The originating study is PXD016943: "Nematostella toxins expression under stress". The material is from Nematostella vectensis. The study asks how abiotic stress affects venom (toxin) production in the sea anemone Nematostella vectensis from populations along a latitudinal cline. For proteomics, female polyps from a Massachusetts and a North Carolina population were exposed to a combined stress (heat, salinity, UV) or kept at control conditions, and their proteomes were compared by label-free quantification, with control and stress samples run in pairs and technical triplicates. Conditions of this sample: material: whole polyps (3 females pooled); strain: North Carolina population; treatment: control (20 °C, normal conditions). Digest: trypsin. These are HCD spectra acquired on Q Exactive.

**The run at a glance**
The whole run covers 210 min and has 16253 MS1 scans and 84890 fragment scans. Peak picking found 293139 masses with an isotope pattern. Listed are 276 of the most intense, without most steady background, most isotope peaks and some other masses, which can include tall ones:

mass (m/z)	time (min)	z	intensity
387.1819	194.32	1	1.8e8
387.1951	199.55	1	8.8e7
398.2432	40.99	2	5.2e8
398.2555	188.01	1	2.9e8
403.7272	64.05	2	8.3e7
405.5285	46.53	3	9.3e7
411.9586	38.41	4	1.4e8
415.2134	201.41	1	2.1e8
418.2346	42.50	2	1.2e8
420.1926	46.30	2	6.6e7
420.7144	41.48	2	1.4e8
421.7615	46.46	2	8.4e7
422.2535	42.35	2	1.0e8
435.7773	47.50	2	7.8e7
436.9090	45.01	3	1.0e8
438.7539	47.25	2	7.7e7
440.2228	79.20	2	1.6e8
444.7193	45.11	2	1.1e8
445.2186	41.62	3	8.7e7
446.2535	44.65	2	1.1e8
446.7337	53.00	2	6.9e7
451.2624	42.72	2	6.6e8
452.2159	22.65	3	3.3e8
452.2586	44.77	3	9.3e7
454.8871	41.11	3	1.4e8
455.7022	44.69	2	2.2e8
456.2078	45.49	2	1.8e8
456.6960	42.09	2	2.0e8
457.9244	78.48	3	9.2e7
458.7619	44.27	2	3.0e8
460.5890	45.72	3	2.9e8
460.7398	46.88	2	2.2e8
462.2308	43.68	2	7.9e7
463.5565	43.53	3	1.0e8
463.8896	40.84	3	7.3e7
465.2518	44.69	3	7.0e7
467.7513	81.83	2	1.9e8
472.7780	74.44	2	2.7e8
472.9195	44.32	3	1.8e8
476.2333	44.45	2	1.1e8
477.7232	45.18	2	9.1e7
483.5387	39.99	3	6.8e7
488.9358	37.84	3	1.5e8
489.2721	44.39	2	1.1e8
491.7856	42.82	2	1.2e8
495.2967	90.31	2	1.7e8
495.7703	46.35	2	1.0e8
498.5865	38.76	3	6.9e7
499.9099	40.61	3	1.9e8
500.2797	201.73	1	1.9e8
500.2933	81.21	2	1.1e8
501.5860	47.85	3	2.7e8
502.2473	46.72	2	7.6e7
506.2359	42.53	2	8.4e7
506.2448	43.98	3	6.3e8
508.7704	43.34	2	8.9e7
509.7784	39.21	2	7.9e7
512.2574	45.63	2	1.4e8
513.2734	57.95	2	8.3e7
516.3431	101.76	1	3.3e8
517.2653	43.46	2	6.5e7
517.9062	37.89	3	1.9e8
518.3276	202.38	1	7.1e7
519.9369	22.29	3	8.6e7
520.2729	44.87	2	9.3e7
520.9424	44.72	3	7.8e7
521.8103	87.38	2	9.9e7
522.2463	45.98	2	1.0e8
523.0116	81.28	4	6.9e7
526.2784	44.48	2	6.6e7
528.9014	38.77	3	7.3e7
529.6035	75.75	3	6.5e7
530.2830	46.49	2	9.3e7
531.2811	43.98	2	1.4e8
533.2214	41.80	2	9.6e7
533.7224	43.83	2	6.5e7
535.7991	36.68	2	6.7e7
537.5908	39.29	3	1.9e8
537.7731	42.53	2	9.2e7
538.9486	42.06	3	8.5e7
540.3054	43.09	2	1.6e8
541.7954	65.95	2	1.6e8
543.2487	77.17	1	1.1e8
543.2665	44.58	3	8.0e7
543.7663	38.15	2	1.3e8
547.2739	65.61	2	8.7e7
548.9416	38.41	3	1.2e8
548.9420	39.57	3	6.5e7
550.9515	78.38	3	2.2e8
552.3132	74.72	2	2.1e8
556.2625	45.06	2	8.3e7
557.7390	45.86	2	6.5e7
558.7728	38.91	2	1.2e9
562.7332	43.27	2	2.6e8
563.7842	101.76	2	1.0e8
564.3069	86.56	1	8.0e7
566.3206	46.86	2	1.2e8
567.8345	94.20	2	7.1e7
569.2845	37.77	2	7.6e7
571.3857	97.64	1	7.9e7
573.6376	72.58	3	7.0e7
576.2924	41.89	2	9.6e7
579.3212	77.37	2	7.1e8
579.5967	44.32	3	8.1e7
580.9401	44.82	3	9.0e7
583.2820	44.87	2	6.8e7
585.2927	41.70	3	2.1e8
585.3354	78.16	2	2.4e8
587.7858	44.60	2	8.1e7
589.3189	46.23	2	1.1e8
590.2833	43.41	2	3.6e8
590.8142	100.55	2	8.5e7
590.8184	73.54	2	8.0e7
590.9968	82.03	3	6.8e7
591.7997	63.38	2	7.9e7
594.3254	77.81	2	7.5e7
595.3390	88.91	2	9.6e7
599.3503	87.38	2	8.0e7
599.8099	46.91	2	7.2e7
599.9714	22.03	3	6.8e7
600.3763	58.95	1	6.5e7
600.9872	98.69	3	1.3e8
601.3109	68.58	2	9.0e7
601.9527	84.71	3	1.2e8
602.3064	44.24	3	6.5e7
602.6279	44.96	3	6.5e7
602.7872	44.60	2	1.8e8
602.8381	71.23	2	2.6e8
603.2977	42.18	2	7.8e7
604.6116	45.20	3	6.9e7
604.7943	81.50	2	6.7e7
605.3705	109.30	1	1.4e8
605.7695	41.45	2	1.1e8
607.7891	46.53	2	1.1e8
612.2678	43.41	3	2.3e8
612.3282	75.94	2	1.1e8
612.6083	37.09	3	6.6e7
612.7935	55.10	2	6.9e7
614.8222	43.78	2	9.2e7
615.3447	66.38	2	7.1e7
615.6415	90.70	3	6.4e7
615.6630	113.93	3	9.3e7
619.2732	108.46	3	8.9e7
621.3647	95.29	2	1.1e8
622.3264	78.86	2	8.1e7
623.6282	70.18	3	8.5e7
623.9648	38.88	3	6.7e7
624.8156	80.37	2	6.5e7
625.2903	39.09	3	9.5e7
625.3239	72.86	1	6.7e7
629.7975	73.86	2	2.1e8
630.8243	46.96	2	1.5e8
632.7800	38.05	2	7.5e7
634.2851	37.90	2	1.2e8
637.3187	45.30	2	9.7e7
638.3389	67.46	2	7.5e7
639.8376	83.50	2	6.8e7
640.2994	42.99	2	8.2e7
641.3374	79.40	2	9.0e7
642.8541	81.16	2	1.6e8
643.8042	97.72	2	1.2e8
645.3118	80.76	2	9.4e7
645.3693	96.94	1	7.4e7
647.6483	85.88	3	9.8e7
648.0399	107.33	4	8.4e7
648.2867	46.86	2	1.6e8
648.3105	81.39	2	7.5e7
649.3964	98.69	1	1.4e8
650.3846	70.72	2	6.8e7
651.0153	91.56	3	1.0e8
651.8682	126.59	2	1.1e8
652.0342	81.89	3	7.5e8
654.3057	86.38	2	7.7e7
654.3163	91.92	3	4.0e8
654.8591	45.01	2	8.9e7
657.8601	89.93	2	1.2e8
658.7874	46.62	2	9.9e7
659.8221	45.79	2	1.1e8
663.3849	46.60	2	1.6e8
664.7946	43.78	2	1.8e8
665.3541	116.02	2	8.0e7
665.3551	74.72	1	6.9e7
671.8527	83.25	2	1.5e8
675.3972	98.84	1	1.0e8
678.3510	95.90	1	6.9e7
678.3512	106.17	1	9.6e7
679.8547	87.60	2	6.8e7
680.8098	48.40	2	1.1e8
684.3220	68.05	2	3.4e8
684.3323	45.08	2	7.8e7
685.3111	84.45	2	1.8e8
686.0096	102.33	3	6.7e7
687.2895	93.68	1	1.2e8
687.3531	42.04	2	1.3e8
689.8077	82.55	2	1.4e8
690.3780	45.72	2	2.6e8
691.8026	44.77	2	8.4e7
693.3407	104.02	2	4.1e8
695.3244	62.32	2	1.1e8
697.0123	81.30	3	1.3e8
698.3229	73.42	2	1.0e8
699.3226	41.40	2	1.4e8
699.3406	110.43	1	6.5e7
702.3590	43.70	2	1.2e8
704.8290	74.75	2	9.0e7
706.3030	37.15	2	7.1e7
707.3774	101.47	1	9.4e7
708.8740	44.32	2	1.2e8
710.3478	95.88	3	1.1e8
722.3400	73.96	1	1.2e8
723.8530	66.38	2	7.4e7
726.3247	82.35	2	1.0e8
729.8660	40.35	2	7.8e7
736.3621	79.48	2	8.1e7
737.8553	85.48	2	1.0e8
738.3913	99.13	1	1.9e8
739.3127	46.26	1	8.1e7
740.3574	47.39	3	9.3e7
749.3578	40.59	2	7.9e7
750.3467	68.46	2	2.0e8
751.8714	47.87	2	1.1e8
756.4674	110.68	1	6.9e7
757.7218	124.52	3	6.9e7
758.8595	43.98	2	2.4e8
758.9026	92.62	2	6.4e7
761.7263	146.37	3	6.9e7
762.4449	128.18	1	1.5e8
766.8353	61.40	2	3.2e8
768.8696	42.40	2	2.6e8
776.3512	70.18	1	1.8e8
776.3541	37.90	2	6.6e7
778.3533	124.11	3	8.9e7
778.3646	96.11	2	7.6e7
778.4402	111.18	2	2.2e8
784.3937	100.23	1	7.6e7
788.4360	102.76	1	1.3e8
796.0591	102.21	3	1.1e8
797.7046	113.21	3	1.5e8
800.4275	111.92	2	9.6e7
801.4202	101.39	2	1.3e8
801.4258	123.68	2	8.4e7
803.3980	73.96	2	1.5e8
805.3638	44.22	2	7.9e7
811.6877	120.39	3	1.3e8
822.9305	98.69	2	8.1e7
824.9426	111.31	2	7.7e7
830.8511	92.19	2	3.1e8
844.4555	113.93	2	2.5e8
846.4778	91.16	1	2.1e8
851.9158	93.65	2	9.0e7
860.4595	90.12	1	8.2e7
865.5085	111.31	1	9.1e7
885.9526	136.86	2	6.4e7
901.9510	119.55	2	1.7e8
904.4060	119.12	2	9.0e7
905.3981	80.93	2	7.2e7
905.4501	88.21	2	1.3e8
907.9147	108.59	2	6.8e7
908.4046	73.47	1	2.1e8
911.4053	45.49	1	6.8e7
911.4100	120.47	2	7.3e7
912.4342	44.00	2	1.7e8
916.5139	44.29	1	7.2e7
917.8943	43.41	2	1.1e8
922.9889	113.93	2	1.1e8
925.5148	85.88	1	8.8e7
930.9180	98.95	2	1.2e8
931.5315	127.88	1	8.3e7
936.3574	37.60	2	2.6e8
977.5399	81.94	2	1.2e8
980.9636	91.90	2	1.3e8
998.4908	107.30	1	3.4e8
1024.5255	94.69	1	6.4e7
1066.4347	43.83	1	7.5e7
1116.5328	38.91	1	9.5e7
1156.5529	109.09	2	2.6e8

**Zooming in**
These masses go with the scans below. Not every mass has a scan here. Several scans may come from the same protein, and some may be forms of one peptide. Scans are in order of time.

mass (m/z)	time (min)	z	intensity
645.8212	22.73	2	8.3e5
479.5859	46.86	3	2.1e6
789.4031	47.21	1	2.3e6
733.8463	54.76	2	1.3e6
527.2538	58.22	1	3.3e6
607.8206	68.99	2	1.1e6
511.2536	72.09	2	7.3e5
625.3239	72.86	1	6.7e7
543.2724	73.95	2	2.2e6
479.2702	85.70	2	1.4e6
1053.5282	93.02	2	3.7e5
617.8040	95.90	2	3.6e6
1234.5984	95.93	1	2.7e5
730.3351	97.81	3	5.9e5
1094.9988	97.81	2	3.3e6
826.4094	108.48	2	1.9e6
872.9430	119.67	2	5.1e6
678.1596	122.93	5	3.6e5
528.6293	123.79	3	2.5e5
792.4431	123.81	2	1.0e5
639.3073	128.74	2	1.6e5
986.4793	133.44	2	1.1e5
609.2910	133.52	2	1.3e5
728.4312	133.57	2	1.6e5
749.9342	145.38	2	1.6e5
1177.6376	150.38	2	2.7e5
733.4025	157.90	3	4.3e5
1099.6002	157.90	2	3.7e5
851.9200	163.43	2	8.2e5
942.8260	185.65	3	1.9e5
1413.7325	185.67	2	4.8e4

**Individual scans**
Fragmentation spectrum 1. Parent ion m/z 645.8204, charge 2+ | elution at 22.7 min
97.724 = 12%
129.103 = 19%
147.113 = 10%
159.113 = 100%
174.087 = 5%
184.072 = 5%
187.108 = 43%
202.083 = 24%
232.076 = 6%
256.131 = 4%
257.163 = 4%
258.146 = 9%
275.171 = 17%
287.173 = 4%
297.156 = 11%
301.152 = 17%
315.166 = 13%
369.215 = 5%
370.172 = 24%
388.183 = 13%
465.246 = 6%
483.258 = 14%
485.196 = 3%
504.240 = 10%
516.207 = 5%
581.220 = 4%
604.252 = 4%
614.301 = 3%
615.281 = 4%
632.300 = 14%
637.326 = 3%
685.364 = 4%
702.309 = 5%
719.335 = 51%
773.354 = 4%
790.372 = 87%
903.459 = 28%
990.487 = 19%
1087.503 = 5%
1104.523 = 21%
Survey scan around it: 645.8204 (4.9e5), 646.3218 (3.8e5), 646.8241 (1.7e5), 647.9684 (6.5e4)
What each peak is:
147.11  y1+ +K
275.17  y2+ +Q
504.24  y4+ +ND
632.30  y5+ +Q
719.34  y6+ +S
790.37  y7+ +A
903.46  y8+ +L
990.49  y9+ +S
1104.52  y10+ +N
187.11  b2+ +SV
301.15  b3+ +N
388.18  b4+ +S
129.10  y1-H2O+
257.16  y2-H2O+
258.15  y2-NH3+
615.28  y5-NH3+
702.31  y6-NH3+
1087.50  y10-NH3+
370.17  b4-H2O+
483.26  b5-H2O+
159.11  a2+
174.09  internal-NS-CO
184.07  internal-NS-H2O
202.08  internal-NS
297.16  internal-NSL-H2O
315.17  internal-NSL
Proposed peptides:
1) SVNSLASQNDQK, near certain
Protein: F-actin-capping protein subunit beta (capZ beta, I2G9C9)

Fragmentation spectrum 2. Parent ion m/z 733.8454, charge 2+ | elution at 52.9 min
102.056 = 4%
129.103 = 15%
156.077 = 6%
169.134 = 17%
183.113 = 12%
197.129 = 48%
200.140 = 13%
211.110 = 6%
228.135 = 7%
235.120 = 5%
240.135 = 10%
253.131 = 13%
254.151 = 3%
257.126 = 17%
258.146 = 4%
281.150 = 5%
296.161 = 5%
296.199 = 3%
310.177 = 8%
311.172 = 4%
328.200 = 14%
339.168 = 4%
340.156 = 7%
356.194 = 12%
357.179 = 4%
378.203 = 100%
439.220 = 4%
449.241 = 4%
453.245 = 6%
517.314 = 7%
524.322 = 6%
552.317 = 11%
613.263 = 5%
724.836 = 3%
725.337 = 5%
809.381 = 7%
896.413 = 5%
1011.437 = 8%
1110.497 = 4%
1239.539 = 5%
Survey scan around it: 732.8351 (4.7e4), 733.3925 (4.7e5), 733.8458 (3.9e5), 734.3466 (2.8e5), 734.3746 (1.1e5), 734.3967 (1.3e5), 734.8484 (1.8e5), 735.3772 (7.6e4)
What each peak is:
156.08  y1+ +H
253.13  y2+ +P
340.16  y3+ +S
613.26  y6+ +SDA
809.38  y8+ +PV
896.41  y9+ +S
1011.44  y10+ +D
1110.50  y11+ +V
1239.54  y12+ +E
228.14  b2+ +QV
357.18  b3+ +E
235.12  y2-H2O+
211.11  b2-NH3+
339.17  b3-H2O+
439.22  b4-NH3+
200.14  a2+
724.84  prec-H2O++
725.34  prec-NH3++
102.06  imm E
Proposed peptides:
1) QVEVDSPVSDASPH, near certain
Protein: F-actin-capping protein subunit beta (capZ beta, I2G9C9)

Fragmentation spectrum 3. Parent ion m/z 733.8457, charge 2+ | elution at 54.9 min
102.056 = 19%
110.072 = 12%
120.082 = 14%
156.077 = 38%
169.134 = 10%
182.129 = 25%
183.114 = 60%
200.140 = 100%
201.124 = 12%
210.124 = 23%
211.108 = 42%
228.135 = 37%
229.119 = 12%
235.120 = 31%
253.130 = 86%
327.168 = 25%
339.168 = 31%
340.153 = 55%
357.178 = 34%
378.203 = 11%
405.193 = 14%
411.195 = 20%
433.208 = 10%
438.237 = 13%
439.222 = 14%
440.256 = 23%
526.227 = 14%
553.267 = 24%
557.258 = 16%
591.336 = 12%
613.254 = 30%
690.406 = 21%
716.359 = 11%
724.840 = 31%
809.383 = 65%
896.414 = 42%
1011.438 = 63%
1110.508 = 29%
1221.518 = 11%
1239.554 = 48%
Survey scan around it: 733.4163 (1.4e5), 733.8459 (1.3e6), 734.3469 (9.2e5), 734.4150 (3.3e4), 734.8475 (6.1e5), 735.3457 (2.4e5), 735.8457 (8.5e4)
The same precursor as scan 2, but 2 min later. Recurring here: scan 2's y1+, y2+, y6+, y8+, y9+, y10+, y11+ and y12+.
What each peak is:
156.08  y1+ +H
253.13  y2+ +P
411.20  y4+ +AS
526.23  y5+ +D
613.25  y6+ +S
809.38  y8+ +PV
405.19  y8++
896.41  y9+ +S
1011.44  y10+ +D
1110.51  y11+ +V
1239.55  y12+ +E
228.14  b2+ +QV
357.18  b3+ +E
235.12  y2-H2O+
210.12  b2-H2O+
211.11  b2-NH3+
339.17  b3-H2O+
340.15  b3-NH3+
438.24  b4-H2O+
439.22  b4-NH3+
553.27  b5-H2O+
200.14  a2+
724.84  prec-H2O++
201.12  internal-VE-CO
229.12  internal-VE
557.26  internal-PVSDAS
102.06  imm E
110.07  imm H
Proposed peptides:
1) QVEVDSPVSDASPH, near certain
Protein: F-actin-capping protein subunit beta (capZ beta, I2G9C9)

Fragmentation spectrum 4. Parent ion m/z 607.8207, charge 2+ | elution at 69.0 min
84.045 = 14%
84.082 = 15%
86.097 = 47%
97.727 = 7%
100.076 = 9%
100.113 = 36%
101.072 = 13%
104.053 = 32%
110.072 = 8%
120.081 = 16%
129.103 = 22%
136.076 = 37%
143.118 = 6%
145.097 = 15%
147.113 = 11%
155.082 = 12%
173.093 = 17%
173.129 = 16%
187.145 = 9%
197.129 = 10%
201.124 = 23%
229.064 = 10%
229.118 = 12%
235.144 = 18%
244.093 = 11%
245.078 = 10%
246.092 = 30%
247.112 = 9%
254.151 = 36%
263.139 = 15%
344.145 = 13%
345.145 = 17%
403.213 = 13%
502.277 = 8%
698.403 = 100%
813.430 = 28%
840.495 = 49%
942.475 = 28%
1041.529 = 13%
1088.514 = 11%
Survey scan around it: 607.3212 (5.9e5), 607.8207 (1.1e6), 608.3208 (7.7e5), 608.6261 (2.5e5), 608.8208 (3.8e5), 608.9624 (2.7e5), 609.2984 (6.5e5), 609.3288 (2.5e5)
What each peak is:
840.50  y8+
246.09  b2+ +MN
229.06  b2-NH3+
84.05  imm E-H2O
86.10  imm L/I
104.05  imm M
Proposed peptides:
1) MNEPADVAIVR, toss-up
Protein: FP protein C-terminal domain-containing protein (NEMVEDRAFT_v1g223042, A7T6K2), if the peptide is right

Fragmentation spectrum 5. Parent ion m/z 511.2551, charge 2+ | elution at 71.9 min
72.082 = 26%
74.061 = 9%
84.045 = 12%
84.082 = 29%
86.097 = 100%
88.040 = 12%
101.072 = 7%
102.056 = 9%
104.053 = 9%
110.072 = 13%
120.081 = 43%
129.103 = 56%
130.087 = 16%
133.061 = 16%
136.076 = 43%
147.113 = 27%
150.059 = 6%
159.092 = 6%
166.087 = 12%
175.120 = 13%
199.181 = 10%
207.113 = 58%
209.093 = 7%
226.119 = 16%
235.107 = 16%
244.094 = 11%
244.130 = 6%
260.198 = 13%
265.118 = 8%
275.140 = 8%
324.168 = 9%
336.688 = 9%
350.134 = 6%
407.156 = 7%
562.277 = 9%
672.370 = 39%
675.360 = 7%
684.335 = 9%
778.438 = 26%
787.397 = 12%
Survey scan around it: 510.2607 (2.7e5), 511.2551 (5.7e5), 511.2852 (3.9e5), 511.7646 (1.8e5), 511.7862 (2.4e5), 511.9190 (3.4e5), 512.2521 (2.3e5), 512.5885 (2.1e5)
What each peak is:
175.12  y1+ +R
672.37  y6+
336.69  y6++
787.40  y7+ +D
235.11  b2+ +SF
350.13  b3+ +D
207.11  a2+
74.06  imm T
84.05  imm E-H2O
86.10  imm L/I
88.04  imm D
102.06  imm E
120.08  imm F
Proposed peptides:
1) SFDPTGLER, long shot
Protein: AAA+ ATPase domain-containing protein (NEMVEDRAFT_v1g165363, A7S1M1), if the peptide is right

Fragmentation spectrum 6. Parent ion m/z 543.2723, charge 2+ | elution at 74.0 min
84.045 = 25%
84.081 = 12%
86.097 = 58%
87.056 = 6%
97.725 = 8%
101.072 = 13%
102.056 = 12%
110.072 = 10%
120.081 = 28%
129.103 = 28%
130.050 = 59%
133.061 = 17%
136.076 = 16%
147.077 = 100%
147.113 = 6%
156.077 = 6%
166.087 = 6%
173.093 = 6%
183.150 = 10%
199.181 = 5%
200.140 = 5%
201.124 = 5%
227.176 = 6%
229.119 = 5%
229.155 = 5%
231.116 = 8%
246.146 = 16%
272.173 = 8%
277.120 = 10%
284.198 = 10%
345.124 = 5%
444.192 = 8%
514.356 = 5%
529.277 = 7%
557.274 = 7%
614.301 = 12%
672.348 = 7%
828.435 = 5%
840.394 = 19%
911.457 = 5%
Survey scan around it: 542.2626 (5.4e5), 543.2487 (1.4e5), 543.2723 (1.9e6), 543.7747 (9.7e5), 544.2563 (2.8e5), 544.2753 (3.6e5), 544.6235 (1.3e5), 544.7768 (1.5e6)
What each peak is: none
Proposed peptides: no confident match

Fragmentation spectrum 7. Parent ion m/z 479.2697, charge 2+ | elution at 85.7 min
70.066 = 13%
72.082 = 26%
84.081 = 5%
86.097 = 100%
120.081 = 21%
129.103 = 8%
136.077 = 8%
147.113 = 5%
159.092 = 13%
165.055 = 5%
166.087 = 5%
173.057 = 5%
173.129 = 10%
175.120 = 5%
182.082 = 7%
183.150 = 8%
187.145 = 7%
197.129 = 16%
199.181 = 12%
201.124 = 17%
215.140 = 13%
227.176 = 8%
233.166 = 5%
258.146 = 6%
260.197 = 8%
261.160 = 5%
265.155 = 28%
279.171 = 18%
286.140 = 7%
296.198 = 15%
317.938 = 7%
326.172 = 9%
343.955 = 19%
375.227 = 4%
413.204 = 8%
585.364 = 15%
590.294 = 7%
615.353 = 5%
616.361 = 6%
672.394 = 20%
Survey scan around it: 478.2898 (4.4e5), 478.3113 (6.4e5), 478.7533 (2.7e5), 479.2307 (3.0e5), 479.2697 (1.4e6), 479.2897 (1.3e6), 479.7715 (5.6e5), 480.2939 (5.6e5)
What each peak is:
147.11  y1+ +K
260.20  y2+ +I
375.23  y3+ +D
585.36  y5+ +PI
672.39  y6+ +S
173.06  b2+ +DG
286.14  b3+ +L
129.10  y1-H2O+
258.15  a3+
326.17  internal-PID
413.20  internal-SPID
70.07  imm P
84.08  imm K-NH3
86.10  imm L/I
Proposed peptides:
1) DGLSPIDIK, near certain
Protein: Metalloendopeptidase (NEMVEDRAFT_v1g63052, A7S1T1)

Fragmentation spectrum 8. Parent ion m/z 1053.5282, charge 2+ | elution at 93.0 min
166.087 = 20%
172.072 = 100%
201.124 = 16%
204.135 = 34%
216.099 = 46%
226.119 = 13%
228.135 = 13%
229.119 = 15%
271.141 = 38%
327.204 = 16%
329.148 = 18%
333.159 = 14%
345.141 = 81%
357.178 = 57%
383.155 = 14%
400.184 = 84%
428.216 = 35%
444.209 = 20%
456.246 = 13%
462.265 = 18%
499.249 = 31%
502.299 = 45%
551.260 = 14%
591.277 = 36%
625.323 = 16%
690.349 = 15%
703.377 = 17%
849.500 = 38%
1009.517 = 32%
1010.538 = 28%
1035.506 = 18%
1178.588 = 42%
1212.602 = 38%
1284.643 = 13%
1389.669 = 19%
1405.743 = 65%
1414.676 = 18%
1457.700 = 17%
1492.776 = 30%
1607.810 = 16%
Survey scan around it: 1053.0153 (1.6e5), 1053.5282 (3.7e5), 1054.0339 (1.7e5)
What each peak is:
204.14  y2+ +GK
502.30  y5+ +ANI
849.50  y8+ +PHI
1405.74  y14+
703.38  y14++
1492.78  y15+ +S
1607.81  y16+ +D
172.07  b1+ +(carb)-Q
271.14  b2+ +V
400.18  b3+ +E
499.25  b4+ +V
383.16  b3-NH3+
201.12  internal-VE-CO
228.14  internal-NI
229.12  internal-VE
Proposed peptides:
1) (carb)-QVEVDSPVSDASPHIANIGK, toss-up
Protein: F-actin-capping protein subunit beta (capZ beta, I2G9C9), if the peptide is right

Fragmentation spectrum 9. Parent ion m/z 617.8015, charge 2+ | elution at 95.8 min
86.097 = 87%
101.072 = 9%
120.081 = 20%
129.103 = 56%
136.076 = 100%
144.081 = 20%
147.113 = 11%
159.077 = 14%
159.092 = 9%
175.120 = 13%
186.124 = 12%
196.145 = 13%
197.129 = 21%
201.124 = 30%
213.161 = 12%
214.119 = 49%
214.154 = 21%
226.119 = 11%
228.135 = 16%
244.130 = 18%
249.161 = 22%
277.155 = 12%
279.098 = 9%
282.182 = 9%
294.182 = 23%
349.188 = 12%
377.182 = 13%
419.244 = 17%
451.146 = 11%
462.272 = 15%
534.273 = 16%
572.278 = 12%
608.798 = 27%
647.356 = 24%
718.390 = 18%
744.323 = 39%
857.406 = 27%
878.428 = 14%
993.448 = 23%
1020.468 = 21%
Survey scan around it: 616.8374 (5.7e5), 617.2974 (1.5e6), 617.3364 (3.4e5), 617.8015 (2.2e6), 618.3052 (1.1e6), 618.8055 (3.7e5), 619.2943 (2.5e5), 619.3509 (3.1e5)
What each peak is:
175.12  y1+ +R
419.24  y3+ +LM
534.27  y4+ +D
647.36  y5+ +L
718.39  y6+ +A
878.43  y7+ +C(cam)
993.45  y8+ +D
101.07  a1+
214.15  a2+
608.80  prec-H2O++
86.10  imm L/I
Proposed peptides:
1) QLDC(cam)ALDLMR, near certain
Protein: F-actin-capping protein subunit beta (capZ beta, I2G9C9)

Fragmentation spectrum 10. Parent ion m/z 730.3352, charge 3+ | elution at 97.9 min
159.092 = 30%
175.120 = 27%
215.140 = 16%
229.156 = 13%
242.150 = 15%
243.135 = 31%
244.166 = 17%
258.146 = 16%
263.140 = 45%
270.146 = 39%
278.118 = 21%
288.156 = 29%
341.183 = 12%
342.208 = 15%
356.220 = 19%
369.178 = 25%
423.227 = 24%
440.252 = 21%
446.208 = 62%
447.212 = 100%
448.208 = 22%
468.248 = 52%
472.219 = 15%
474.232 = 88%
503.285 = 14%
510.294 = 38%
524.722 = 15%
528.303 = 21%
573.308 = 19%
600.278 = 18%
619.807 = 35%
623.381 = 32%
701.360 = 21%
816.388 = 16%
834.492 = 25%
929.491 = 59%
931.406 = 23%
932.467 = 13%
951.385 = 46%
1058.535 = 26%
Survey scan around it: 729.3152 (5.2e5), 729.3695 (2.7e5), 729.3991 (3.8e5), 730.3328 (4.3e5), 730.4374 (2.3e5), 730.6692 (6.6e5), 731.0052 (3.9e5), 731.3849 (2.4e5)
What each peak is:
175.12  y1+ +R
474.23  y4+ +PSD
701.36  y7+ +GAV
816.39  y8+ +D
931.41  y9+ +D
619.81  y12++ +PPL
951.39  b8+
423.23  internal-DPPL
159.09  imm W
Proposed peptides:
1) SPWSNTYDPPLDDGAVPSDR, very likely
Protein: F-actin-capping protein subunit beta (capZ beta, I2G9C9)

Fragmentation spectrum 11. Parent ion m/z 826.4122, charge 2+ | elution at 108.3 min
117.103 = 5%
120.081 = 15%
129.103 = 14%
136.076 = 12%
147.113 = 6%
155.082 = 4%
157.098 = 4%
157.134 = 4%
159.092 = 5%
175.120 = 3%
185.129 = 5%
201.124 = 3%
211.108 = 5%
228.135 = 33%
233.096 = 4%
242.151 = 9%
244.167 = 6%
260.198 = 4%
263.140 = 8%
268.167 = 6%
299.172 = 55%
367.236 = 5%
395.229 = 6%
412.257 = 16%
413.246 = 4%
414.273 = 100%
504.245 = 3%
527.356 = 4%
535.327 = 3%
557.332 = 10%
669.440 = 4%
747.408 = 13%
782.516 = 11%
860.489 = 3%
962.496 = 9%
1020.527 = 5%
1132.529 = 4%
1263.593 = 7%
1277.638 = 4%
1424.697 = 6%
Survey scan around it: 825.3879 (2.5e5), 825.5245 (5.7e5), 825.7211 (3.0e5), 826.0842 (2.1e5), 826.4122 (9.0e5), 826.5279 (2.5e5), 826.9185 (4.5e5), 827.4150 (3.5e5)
What each peak is:
147.11  y1+ +K
260.20  y2+ +I
535.33  y4+ +FQ
747.41  y6+ +PD
860.49  y7+ +L
1020.53  y8+ +C(cam)
1277.64  y10+ +EQ
1424.70  y11+ +F
228.14  b2+ +VQ
504.25  b4+ +FE
129.10  y1-H2O+
211.11  b2-NH3+
120.08  imm F
Proposed peptides:
1) VQFEQC(cam)LPDFQIK, very likely
Protein: malate synthase (NEMVEDRAFT_v1g107098, A7S756)

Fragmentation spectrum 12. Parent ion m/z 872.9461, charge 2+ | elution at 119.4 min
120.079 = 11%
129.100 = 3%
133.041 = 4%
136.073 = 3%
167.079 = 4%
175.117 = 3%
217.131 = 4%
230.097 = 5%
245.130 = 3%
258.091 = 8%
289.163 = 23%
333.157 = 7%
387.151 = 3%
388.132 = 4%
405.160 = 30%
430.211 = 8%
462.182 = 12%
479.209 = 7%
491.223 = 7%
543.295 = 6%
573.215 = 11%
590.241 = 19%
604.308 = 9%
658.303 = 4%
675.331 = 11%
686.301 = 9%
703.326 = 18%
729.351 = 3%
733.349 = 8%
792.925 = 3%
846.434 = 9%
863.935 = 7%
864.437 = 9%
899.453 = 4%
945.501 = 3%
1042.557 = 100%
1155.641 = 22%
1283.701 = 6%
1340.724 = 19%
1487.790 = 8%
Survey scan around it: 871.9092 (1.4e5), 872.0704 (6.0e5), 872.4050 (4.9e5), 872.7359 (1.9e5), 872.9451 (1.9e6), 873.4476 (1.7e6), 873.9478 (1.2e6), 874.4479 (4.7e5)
What each peak is:
175.12  y1+ +R
729.35  y6+
899.45  y8+ +GL
846.43  b7+
863.94  prec-H2O++
864.44  prec-NH3++
120.08  imm F
Proposed peptides:
1) IDELVEFGLPNVDER, toss-up
Protein: AAA+ ATPase domain-containing protein (NEMVEDRAFT_v1g165363, A7S1M1), if the peptide is right

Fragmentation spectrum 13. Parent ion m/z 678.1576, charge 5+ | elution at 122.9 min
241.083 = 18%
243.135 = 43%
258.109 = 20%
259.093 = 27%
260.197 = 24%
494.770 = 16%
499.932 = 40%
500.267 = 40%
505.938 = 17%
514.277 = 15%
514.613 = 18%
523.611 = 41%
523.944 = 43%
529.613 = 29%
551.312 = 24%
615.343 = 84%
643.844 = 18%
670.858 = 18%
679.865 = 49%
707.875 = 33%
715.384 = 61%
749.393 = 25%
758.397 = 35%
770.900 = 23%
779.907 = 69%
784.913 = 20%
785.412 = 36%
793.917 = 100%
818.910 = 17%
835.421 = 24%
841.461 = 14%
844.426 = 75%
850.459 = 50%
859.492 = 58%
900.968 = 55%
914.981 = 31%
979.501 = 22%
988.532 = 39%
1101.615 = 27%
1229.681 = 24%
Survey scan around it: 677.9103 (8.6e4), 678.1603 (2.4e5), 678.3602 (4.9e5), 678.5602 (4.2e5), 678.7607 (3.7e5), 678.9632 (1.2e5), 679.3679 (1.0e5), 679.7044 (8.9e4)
What each peak is: none
Proposed peptides: no confident match

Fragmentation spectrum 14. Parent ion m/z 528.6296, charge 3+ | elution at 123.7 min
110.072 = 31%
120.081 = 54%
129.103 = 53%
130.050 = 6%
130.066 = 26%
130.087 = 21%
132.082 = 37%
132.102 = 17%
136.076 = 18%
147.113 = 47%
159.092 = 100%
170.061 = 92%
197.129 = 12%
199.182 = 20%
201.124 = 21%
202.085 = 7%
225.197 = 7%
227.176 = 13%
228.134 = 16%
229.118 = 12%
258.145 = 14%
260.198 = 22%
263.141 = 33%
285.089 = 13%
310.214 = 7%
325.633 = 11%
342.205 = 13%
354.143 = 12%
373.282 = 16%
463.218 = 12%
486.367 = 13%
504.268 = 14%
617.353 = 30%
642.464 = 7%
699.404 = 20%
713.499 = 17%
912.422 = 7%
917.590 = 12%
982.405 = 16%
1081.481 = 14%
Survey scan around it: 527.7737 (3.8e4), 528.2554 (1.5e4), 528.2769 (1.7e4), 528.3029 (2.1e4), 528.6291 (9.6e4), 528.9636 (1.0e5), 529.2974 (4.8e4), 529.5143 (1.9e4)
What each peak is:
147.11  y1+ +K
260.20  y2+ +I
373.28  y3+ +L
486.37  y4+ +I
642.46  y6+ +GV
713.50  y7+ +A
917.59  y9+ +GF
699.40  y13++
129.10  y1-H2O+
130.09  y1-NH3+
228.13  internal-AGV
110.07  imm H
120.08  imm F
159.09  imm W
Proposed peptides:
1) WDLDHGFAGVILIK, near certain
Protein: F-actin-capping protein subunit beta (capZ beta, I2G9C9)

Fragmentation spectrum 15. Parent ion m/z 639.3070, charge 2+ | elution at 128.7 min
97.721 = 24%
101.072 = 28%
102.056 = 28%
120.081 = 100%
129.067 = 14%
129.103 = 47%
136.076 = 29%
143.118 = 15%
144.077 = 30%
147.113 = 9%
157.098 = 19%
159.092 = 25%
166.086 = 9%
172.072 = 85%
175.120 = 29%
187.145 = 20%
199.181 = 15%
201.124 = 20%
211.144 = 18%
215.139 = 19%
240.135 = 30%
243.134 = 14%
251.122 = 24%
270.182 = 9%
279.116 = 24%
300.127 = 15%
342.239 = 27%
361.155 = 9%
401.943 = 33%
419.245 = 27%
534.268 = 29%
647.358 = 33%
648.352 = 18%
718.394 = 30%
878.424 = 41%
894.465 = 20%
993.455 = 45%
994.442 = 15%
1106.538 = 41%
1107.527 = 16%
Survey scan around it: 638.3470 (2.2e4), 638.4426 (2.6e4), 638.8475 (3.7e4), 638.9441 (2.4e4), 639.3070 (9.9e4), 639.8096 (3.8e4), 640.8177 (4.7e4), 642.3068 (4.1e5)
Compared with scan 9, the neutral mass is about 43.01 Da heavier. Recurring here: that scan's y1+, y3+, y4+, y5+, y6+, y7+ and y8+.
What each peak is:
175.12  y1+ +R
419.25  y3+ +LM
534.27  y4+ +D
647.36  y5+ +L
718.39  y6+ +A
878.42  y7+ +C(cam)
993.46  y8+ +D
1106.54  y9+ +L
172.07  b1+ +(carb)-Q
144.08  a1+
101.07  imm Q
Proposed peptides:
1) (carb)-QLDC(cam)ALDLMR, very likely
Protein: F-actin-capping protein subunit beta (capZ beta, I2G9C9)

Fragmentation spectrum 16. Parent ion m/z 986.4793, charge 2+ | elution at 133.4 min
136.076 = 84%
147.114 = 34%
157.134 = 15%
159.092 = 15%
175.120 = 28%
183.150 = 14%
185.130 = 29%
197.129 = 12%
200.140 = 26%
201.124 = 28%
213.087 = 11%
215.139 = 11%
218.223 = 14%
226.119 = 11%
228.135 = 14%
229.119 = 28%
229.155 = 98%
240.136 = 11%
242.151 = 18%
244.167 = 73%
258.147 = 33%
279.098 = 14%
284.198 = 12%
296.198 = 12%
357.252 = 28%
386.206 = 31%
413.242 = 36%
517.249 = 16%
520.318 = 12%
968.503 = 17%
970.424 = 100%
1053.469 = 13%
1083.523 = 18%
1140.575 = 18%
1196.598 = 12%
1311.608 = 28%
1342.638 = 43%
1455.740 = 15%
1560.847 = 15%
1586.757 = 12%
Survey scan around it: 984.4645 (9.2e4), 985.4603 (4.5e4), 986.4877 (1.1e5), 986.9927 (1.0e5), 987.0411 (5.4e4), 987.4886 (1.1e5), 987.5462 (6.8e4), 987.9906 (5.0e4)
What each peak is:
147.11  y1+ +K
244.17  y2+ +P
357.25  y3+ +L
520.32  y4+ +Y
1140.58  y10+
1342.64  y12+ +DS
1586.76  y14+ +ML
258.15  b3+ +SGL
386.21  b4+ +Q
517.25  b5+ +M
240.14  b3-H2O+
136.08  imm Y
Proposed peptides:
1) SGLQMLDSGDGPFFYLPK, very likely
Protein: malate synthase (NEMVEDRAFT_v1g107098, A7S756)

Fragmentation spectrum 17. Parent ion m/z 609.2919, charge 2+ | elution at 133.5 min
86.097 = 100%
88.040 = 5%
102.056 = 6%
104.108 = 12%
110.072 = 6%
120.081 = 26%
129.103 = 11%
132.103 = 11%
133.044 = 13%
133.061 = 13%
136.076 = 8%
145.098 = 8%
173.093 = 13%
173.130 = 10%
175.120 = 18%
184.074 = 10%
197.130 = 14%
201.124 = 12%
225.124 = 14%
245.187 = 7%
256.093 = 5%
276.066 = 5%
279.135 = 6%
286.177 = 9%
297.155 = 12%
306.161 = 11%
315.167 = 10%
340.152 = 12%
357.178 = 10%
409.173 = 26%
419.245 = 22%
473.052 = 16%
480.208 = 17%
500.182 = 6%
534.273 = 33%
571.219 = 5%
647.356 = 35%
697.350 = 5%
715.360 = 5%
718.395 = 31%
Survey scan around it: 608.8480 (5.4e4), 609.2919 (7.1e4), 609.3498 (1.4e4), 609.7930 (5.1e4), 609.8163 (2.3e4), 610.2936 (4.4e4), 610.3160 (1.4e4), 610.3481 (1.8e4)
Relative to scan 9, this peptide measures about 17.02 Da lighter. Shared peaks include that scan's y1+, y3+, y4+, y5+ and y6+.
What each peak is:
175.12  y1+ +R
306.16  y2+ +M
419.25  y3+ +L
534.27  y4+ +D
647.36  y5+ +L
718.40  y6+ +A
225.12  b2+ +(pyro)-QL
340.15  b3+ +D
500.18  b4+ +C(cam)
571.22  b5+ +A
197.13  a2+
276.07  internal-DC(cam)
86.10  imm L/I
88.04  imm D
133.04  imm C(cam)
Proposed peptides:
1) (pyro)-QLDC(cam)ALDLMR, near certain
Protein: F-actin-capping protein subunit beta (capZ beta, I2G9C9)

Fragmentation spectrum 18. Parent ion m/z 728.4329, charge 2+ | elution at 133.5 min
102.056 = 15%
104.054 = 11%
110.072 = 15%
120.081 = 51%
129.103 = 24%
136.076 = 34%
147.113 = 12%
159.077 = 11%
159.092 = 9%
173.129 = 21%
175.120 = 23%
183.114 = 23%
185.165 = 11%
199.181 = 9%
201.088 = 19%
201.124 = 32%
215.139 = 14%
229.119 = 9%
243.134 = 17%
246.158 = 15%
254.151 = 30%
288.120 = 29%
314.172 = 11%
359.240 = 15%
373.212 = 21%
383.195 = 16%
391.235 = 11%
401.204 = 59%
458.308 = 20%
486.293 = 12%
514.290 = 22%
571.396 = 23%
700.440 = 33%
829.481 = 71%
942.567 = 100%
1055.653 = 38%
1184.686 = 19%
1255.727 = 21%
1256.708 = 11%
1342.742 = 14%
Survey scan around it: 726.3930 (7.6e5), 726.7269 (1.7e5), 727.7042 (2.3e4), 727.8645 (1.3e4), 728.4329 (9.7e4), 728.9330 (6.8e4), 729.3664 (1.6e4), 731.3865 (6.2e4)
What each peak is:
175.12  y1+ +R
246.16  y2+ +A
359.24  y3+ +L
458.31  y4+ +V
571.40  y5+ +L
700.44  y6+ +E
829.48  y7+ +E
942.57  y8+ +L
1055.65  y9+ +I
1184.69  y10+ +E
1255.73  y11+ +A
1342.74  y12+ +S
201.12  b2+ +IS
401.20  b4+ +AE
514.29  b5+ +I
183.11  b2-H2O+
254.15  b3-H2O+
383.20  b4-H2O+
173.13  a2+
373.21  a4+
486.29  a5+
159.08  internal-SA
201.09  internal-AE
215.14  internal-EI-CO
243.13  internal-EI
288.12  internal-SAE
314.17  internal-AEI
102.06  imm E
Proposed peptides:
1) ISAEILEELVLAR, near certain
Protein: malate synthase (NEMVEDRAFT_v1g107098, A7S756)

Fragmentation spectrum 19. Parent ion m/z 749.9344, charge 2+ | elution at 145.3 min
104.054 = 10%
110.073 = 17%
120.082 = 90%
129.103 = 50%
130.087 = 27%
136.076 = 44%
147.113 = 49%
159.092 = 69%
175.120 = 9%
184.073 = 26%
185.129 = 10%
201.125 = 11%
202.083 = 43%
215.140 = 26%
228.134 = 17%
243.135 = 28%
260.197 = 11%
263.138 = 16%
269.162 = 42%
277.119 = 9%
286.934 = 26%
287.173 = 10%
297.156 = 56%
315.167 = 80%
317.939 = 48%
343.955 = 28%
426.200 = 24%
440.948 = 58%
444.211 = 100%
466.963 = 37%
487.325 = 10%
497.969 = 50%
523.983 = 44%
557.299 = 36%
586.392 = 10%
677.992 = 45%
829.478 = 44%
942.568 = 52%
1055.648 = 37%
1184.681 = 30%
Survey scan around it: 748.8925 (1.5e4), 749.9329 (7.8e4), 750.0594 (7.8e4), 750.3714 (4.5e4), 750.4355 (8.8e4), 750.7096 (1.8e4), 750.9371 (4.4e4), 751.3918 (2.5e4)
What each peak is:
175.12  y1+ +R
829.48  y7+
942.57  y8+ +L
1055.65  y9+ +I
1184.68  y10+ +E
315.17  b3+ +(carb)-ISA
444.21  b4+ +E
557.30  b5+ +I
297.16  b3-H2O+
426.20  b4-H2O+
129.10  a1+
287.17  a3+
Proposed peptides:
1) (carb)-ISAEILEELVLAR, long shot
Protein: malate synthase (NEMVEDRAFT_v1g107098, A7S756), if the peptide is right

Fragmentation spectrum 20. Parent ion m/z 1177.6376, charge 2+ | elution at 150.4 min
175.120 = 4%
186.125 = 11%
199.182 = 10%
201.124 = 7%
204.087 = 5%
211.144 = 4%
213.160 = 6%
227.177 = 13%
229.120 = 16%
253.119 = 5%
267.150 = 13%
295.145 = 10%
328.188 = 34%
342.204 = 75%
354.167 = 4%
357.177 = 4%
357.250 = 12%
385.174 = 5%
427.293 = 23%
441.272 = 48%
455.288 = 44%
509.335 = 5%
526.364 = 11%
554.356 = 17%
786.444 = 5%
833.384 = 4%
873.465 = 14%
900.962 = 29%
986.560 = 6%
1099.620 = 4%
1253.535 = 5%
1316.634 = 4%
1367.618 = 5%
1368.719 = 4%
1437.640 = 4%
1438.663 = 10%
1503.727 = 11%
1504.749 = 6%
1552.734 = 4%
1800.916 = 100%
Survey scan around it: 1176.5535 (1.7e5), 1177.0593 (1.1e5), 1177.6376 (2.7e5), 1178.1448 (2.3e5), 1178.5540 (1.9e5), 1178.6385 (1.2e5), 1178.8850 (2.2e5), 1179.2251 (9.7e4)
What each peak is:
357.25  y3+ +PLK
786.44  y7+
873.47  y8+ +S
986.56  y9+ +L
1099.62  y10+ +L
1503.73  y13+ +C(cam)ED
1800.92  y16+ +PSL
900.96  y16++
227.18  b2+ +LI
342.20  b3+ +D
455.29  b4+ +L
554.36  b5+ +V
1368.72  b12+
199.18  a2+
427.29  a4+
526.36  a5+
201.12  internal-SL
211.14  internal-PL
213.16  internal-LV
229.12  internal-ID
328.19  internal-DLV
441.27  internal-IDLV
Proposed peptides:
1) LIDLVPSLC(cam)EDLLSSVDQPLK, near certain
Protein: F-actin-capping protein subunit beta (capZ beta, I2G9C9)

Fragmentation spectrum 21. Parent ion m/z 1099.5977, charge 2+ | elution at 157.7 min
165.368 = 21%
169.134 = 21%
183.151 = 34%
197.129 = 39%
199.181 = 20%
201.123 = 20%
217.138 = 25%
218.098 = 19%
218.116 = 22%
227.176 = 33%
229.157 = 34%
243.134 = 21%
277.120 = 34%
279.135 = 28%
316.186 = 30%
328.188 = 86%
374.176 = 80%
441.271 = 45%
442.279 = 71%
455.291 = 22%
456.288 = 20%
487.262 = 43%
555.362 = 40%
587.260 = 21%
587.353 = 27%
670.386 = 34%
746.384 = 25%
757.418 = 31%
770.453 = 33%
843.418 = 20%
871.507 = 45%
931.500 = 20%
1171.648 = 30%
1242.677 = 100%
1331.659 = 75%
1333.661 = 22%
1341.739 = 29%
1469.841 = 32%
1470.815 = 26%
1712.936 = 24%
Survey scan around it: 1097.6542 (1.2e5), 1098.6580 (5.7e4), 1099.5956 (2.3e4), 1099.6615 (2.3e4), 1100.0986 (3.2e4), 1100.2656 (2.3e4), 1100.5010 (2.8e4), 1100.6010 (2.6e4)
What each peak is:
587.35  y5+
1171.65  y10+
1242.68  y11+ +A
1341.74  y12+ +V
374.18  b3+ +IME
487.26  b4+ +L
217.14  a2+
Proposed peptides:
1) IMELLEQVANEEVIGELLR, very likely
Protein: TOM1-like protein 2 (NEMVEDRAFT_v1g100273, A7S0W4)

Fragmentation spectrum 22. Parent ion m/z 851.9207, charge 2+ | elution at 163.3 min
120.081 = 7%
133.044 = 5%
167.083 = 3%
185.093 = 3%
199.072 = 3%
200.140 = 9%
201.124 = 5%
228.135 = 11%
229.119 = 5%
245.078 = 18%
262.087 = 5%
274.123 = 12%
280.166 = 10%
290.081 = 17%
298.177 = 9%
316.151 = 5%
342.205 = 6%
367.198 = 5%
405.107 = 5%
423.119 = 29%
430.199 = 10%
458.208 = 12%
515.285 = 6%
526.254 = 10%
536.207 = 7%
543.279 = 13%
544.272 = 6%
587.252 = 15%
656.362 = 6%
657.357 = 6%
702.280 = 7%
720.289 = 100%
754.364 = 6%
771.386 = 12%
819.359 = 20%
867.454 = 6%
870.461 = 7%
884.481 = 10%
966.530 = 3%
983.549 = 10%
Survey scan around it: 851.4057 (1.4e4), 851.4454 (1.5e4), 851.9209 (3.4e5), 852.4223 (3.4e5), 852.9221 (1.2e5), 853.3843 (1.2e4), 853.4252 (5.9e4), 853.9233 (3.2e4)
What each peak is:
423.12  y3+ +C(cam)ED
536.21  y4+ +L
720.29  y6+ +PS
819.36  y7+ +V
228.14  b2+ +NL
430.20  b4+ +SD
543.28  b5+ +L
656.36  b6+ +I
771.39  b7+ +D
884.48  b8+ +L
983.55  b9+ +V
245.08  y2-H2O+
405.11  y3-H2O+
702.28  y6-H2O+
526.25  b5-NH3+
754.36  b7-NH3+
867.45  b8-NH3+
966.53  b9-NH3+
200.14  a2+
515.29  a5+
167.08  internal-PS-H2O
185.09  internal-PS
201.12  internal-LS
229.12  internal-DL
262.09  internal-C(cam)E-CO
274.12  internal-LC(cam)
280.17  internal-PSL-H2O
290.08  internal-C(cam)E
298.18  internal-PSL
316.15  internal-LSD
342.21  internal-DLI
458.21  internal-PSLC(cam)
587.25  internal-PSLC(cam)E
133.04  imm C(cam)
Proposed peptides:
1) NLSDLIDLVPSLC(cam)ED, near certain
Protein: F-actin-capping protein subunit beta (capZ beta, I2G9C9)

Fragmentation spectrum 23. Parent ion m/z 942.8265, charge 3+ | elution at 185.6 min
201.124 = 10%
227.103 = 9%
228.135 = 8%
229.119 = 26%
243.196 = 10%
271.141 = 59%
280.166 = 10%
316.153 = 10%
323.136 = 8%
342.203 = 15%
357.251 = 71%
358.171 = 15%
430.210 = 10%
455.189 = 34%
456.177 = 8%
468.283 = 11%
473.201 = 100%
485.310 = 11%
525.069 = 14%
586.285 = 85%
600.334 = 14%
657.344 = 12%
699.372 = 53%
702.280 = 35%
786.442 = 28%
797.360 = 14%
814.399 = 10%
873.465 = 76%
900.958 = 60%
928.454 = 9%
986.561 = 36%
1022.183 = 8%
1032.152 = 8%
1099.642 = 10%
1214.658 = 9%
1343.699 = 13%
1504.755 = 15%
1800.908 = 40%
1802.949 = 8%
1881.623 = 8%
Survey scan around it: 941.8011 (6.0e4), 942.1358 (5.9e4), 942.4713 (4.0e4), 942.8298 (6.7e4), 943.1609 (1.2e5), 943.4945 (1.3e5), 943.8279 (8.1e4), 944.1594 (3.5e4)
Against scan 20, the neutral mass is about 472.20 Da heavier. Shared peaks include that scan's y3+, y7+, y8+, y9+, y10+, y16+ and y16++. Moved by the same mass: that scan's b2+ to 699.37 (b6+ here), b3+ to 814.40 (b7+ here).
What each peak is:
357.25  y3+ +PLK
485.31  y4+ +Q
600.33  y5+ +D
786.44  y7+ +SV
873.47  y8+ +S
986.56  y9+ +L
1099.64  y10+ +L
1214.66  y11+ +D
1343.70  y12+ +E
1800.91  y16+
900.96  y16++
271.14  b2+ +(carb)-NL
358.17  b3+ +S
473.20  b4+ +D
586.29  b5+ +L
699.37  b6+ +I
814.40  b7+ +D
468.28  y4-NH3+
455.19  b4-H2O+
456.18  b4-NH3+
797.36  b7-NH3+
201.12  internal-LS
229.12  internal-DL
316.15  internal-LSD
342.20  internal-DLI
702.28  internal-PSLC(cam)ED
Proposed peptides:
1) (carb)-NLSDLIDLVPSLC(cam)EDLLSSVDQPLK, very likely
Protein: F-actin-capping protein subunit beta (capZ beta, I2G9C9)

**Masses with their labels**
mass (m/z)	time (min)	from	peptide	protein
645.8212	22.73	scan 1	SVNSLASQNDQK	capZ beta
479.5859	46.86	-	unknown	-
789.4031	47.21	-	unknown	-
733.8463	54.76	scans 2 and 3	QVEVDSPVSDASPH	capZ beta
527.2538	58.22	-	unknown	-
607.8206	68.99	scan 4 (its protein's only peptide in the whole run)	MNEPADVAIVR (uncertain)	FP protein C-terminal domain-containing protein (A7T6K2), if the peptide is right (rests on one peptide)
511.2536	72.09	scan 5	SFDPTGLER (only a guess)	AAA+ ATPase domain-containing protein (A7S1M1), if the peptide is right
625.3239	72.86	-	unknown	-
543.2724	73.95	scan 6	unknown	-
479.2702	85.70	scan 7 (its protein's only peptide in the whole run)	DGLSPIDIK	Metalloendopeptidase (A7S1T1) (rests on one peptide)
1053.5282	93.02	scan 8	(carb)-QVEVDSPVSDASPHIANIGK (only a guess)	capZ beta, if the peptide is right
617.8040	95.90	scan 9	QLDC(cam)ALDLMR	capZ beta
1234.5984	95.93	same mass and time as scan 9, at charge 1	QLDC(cam)ALDLMR	capZ beta
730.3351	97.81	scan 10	SPWSNTYDPPLDDGAVPSDR	capZ beta
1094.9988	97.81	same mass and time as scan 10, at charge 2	SPWSNTYDPPLDDGAVPSDR	capZ beta
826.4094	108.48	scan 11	VQFEQC(cam)LPDFQIK	malate synthase (A7S756)
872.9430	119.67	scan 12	IDELVEFGLPNVDER (uncertain)	AAA+ ATPase domain-containing protein (A7S1M1), if the peptide is right
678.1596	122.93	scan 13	unknown	-
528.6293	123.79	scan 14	WDLDHGFAGVILIK	capZ beta
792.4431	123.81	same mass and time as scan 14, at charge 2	WDLDHGFAGVILIK	capZ beta
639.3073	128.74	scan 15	(carb)-QLDC(cam)ALDLMR	capZ beta
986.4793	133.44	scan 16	SGLQMLDSGDGPFFYLPK	malate synthase (A7S756)
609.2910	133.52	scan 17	(pyro)-QLDC(cam)ALDLMR	capZ beta
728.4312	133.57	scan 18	ISAEILEELVLAR	malate synthase (A7S756)
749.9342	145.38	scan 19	(carb)-ISAEILEELVLAR (only a guess)	malate synthase (A7S756), if the peptide is right
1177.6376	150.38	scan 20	LIDLVPSLC(cam)EDLLSSVDQPLK	capZ beta
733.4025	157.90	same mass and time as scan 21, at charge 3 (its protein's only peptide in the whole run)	IMELLEQVANEEVIGELLR	TOM1-like protein 2 (A7S0W4) (rests on one peptide)
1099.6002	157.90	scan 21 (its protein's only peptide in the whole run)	IMELLEQVANEEVIGELLR	TOM1-like protein 2 (A7S0W4) (rests on one peptide)
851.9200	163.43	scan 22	NLSDLIDLVPSLC(cam)ED	capZ beta
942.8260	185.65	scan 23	(carb)-NLSDLIDLVPSLC(cam)EDLLSSVDQPLK	capZ beta
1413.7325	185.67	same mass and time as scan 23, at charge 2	(carb)-NLSDLIDLVPSLC(cam)EDLLSSVDQPLK	capZ beta

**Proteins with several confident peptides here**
- Scans 1, 2, 3, 9, 10, 14, 15, 17, 20, 22 and 23: 8 peptides of F-actin-capping protein subunit beta (capZ beta, I2G9C9). These scans cover residues 5-14, 24-48, 73-92, 122-135, 196-209 and 245-256 of its 271 residues. Scan 8 may belong here too.
- Scans 11, 16 and 18: 3 peptides of malate synthase (NEMVEDRAFT_v1g107098, A7S756). These scans cover residues 49-61, 182-199 and 488-500 of its 523 residues. Scan 19 may belong here too.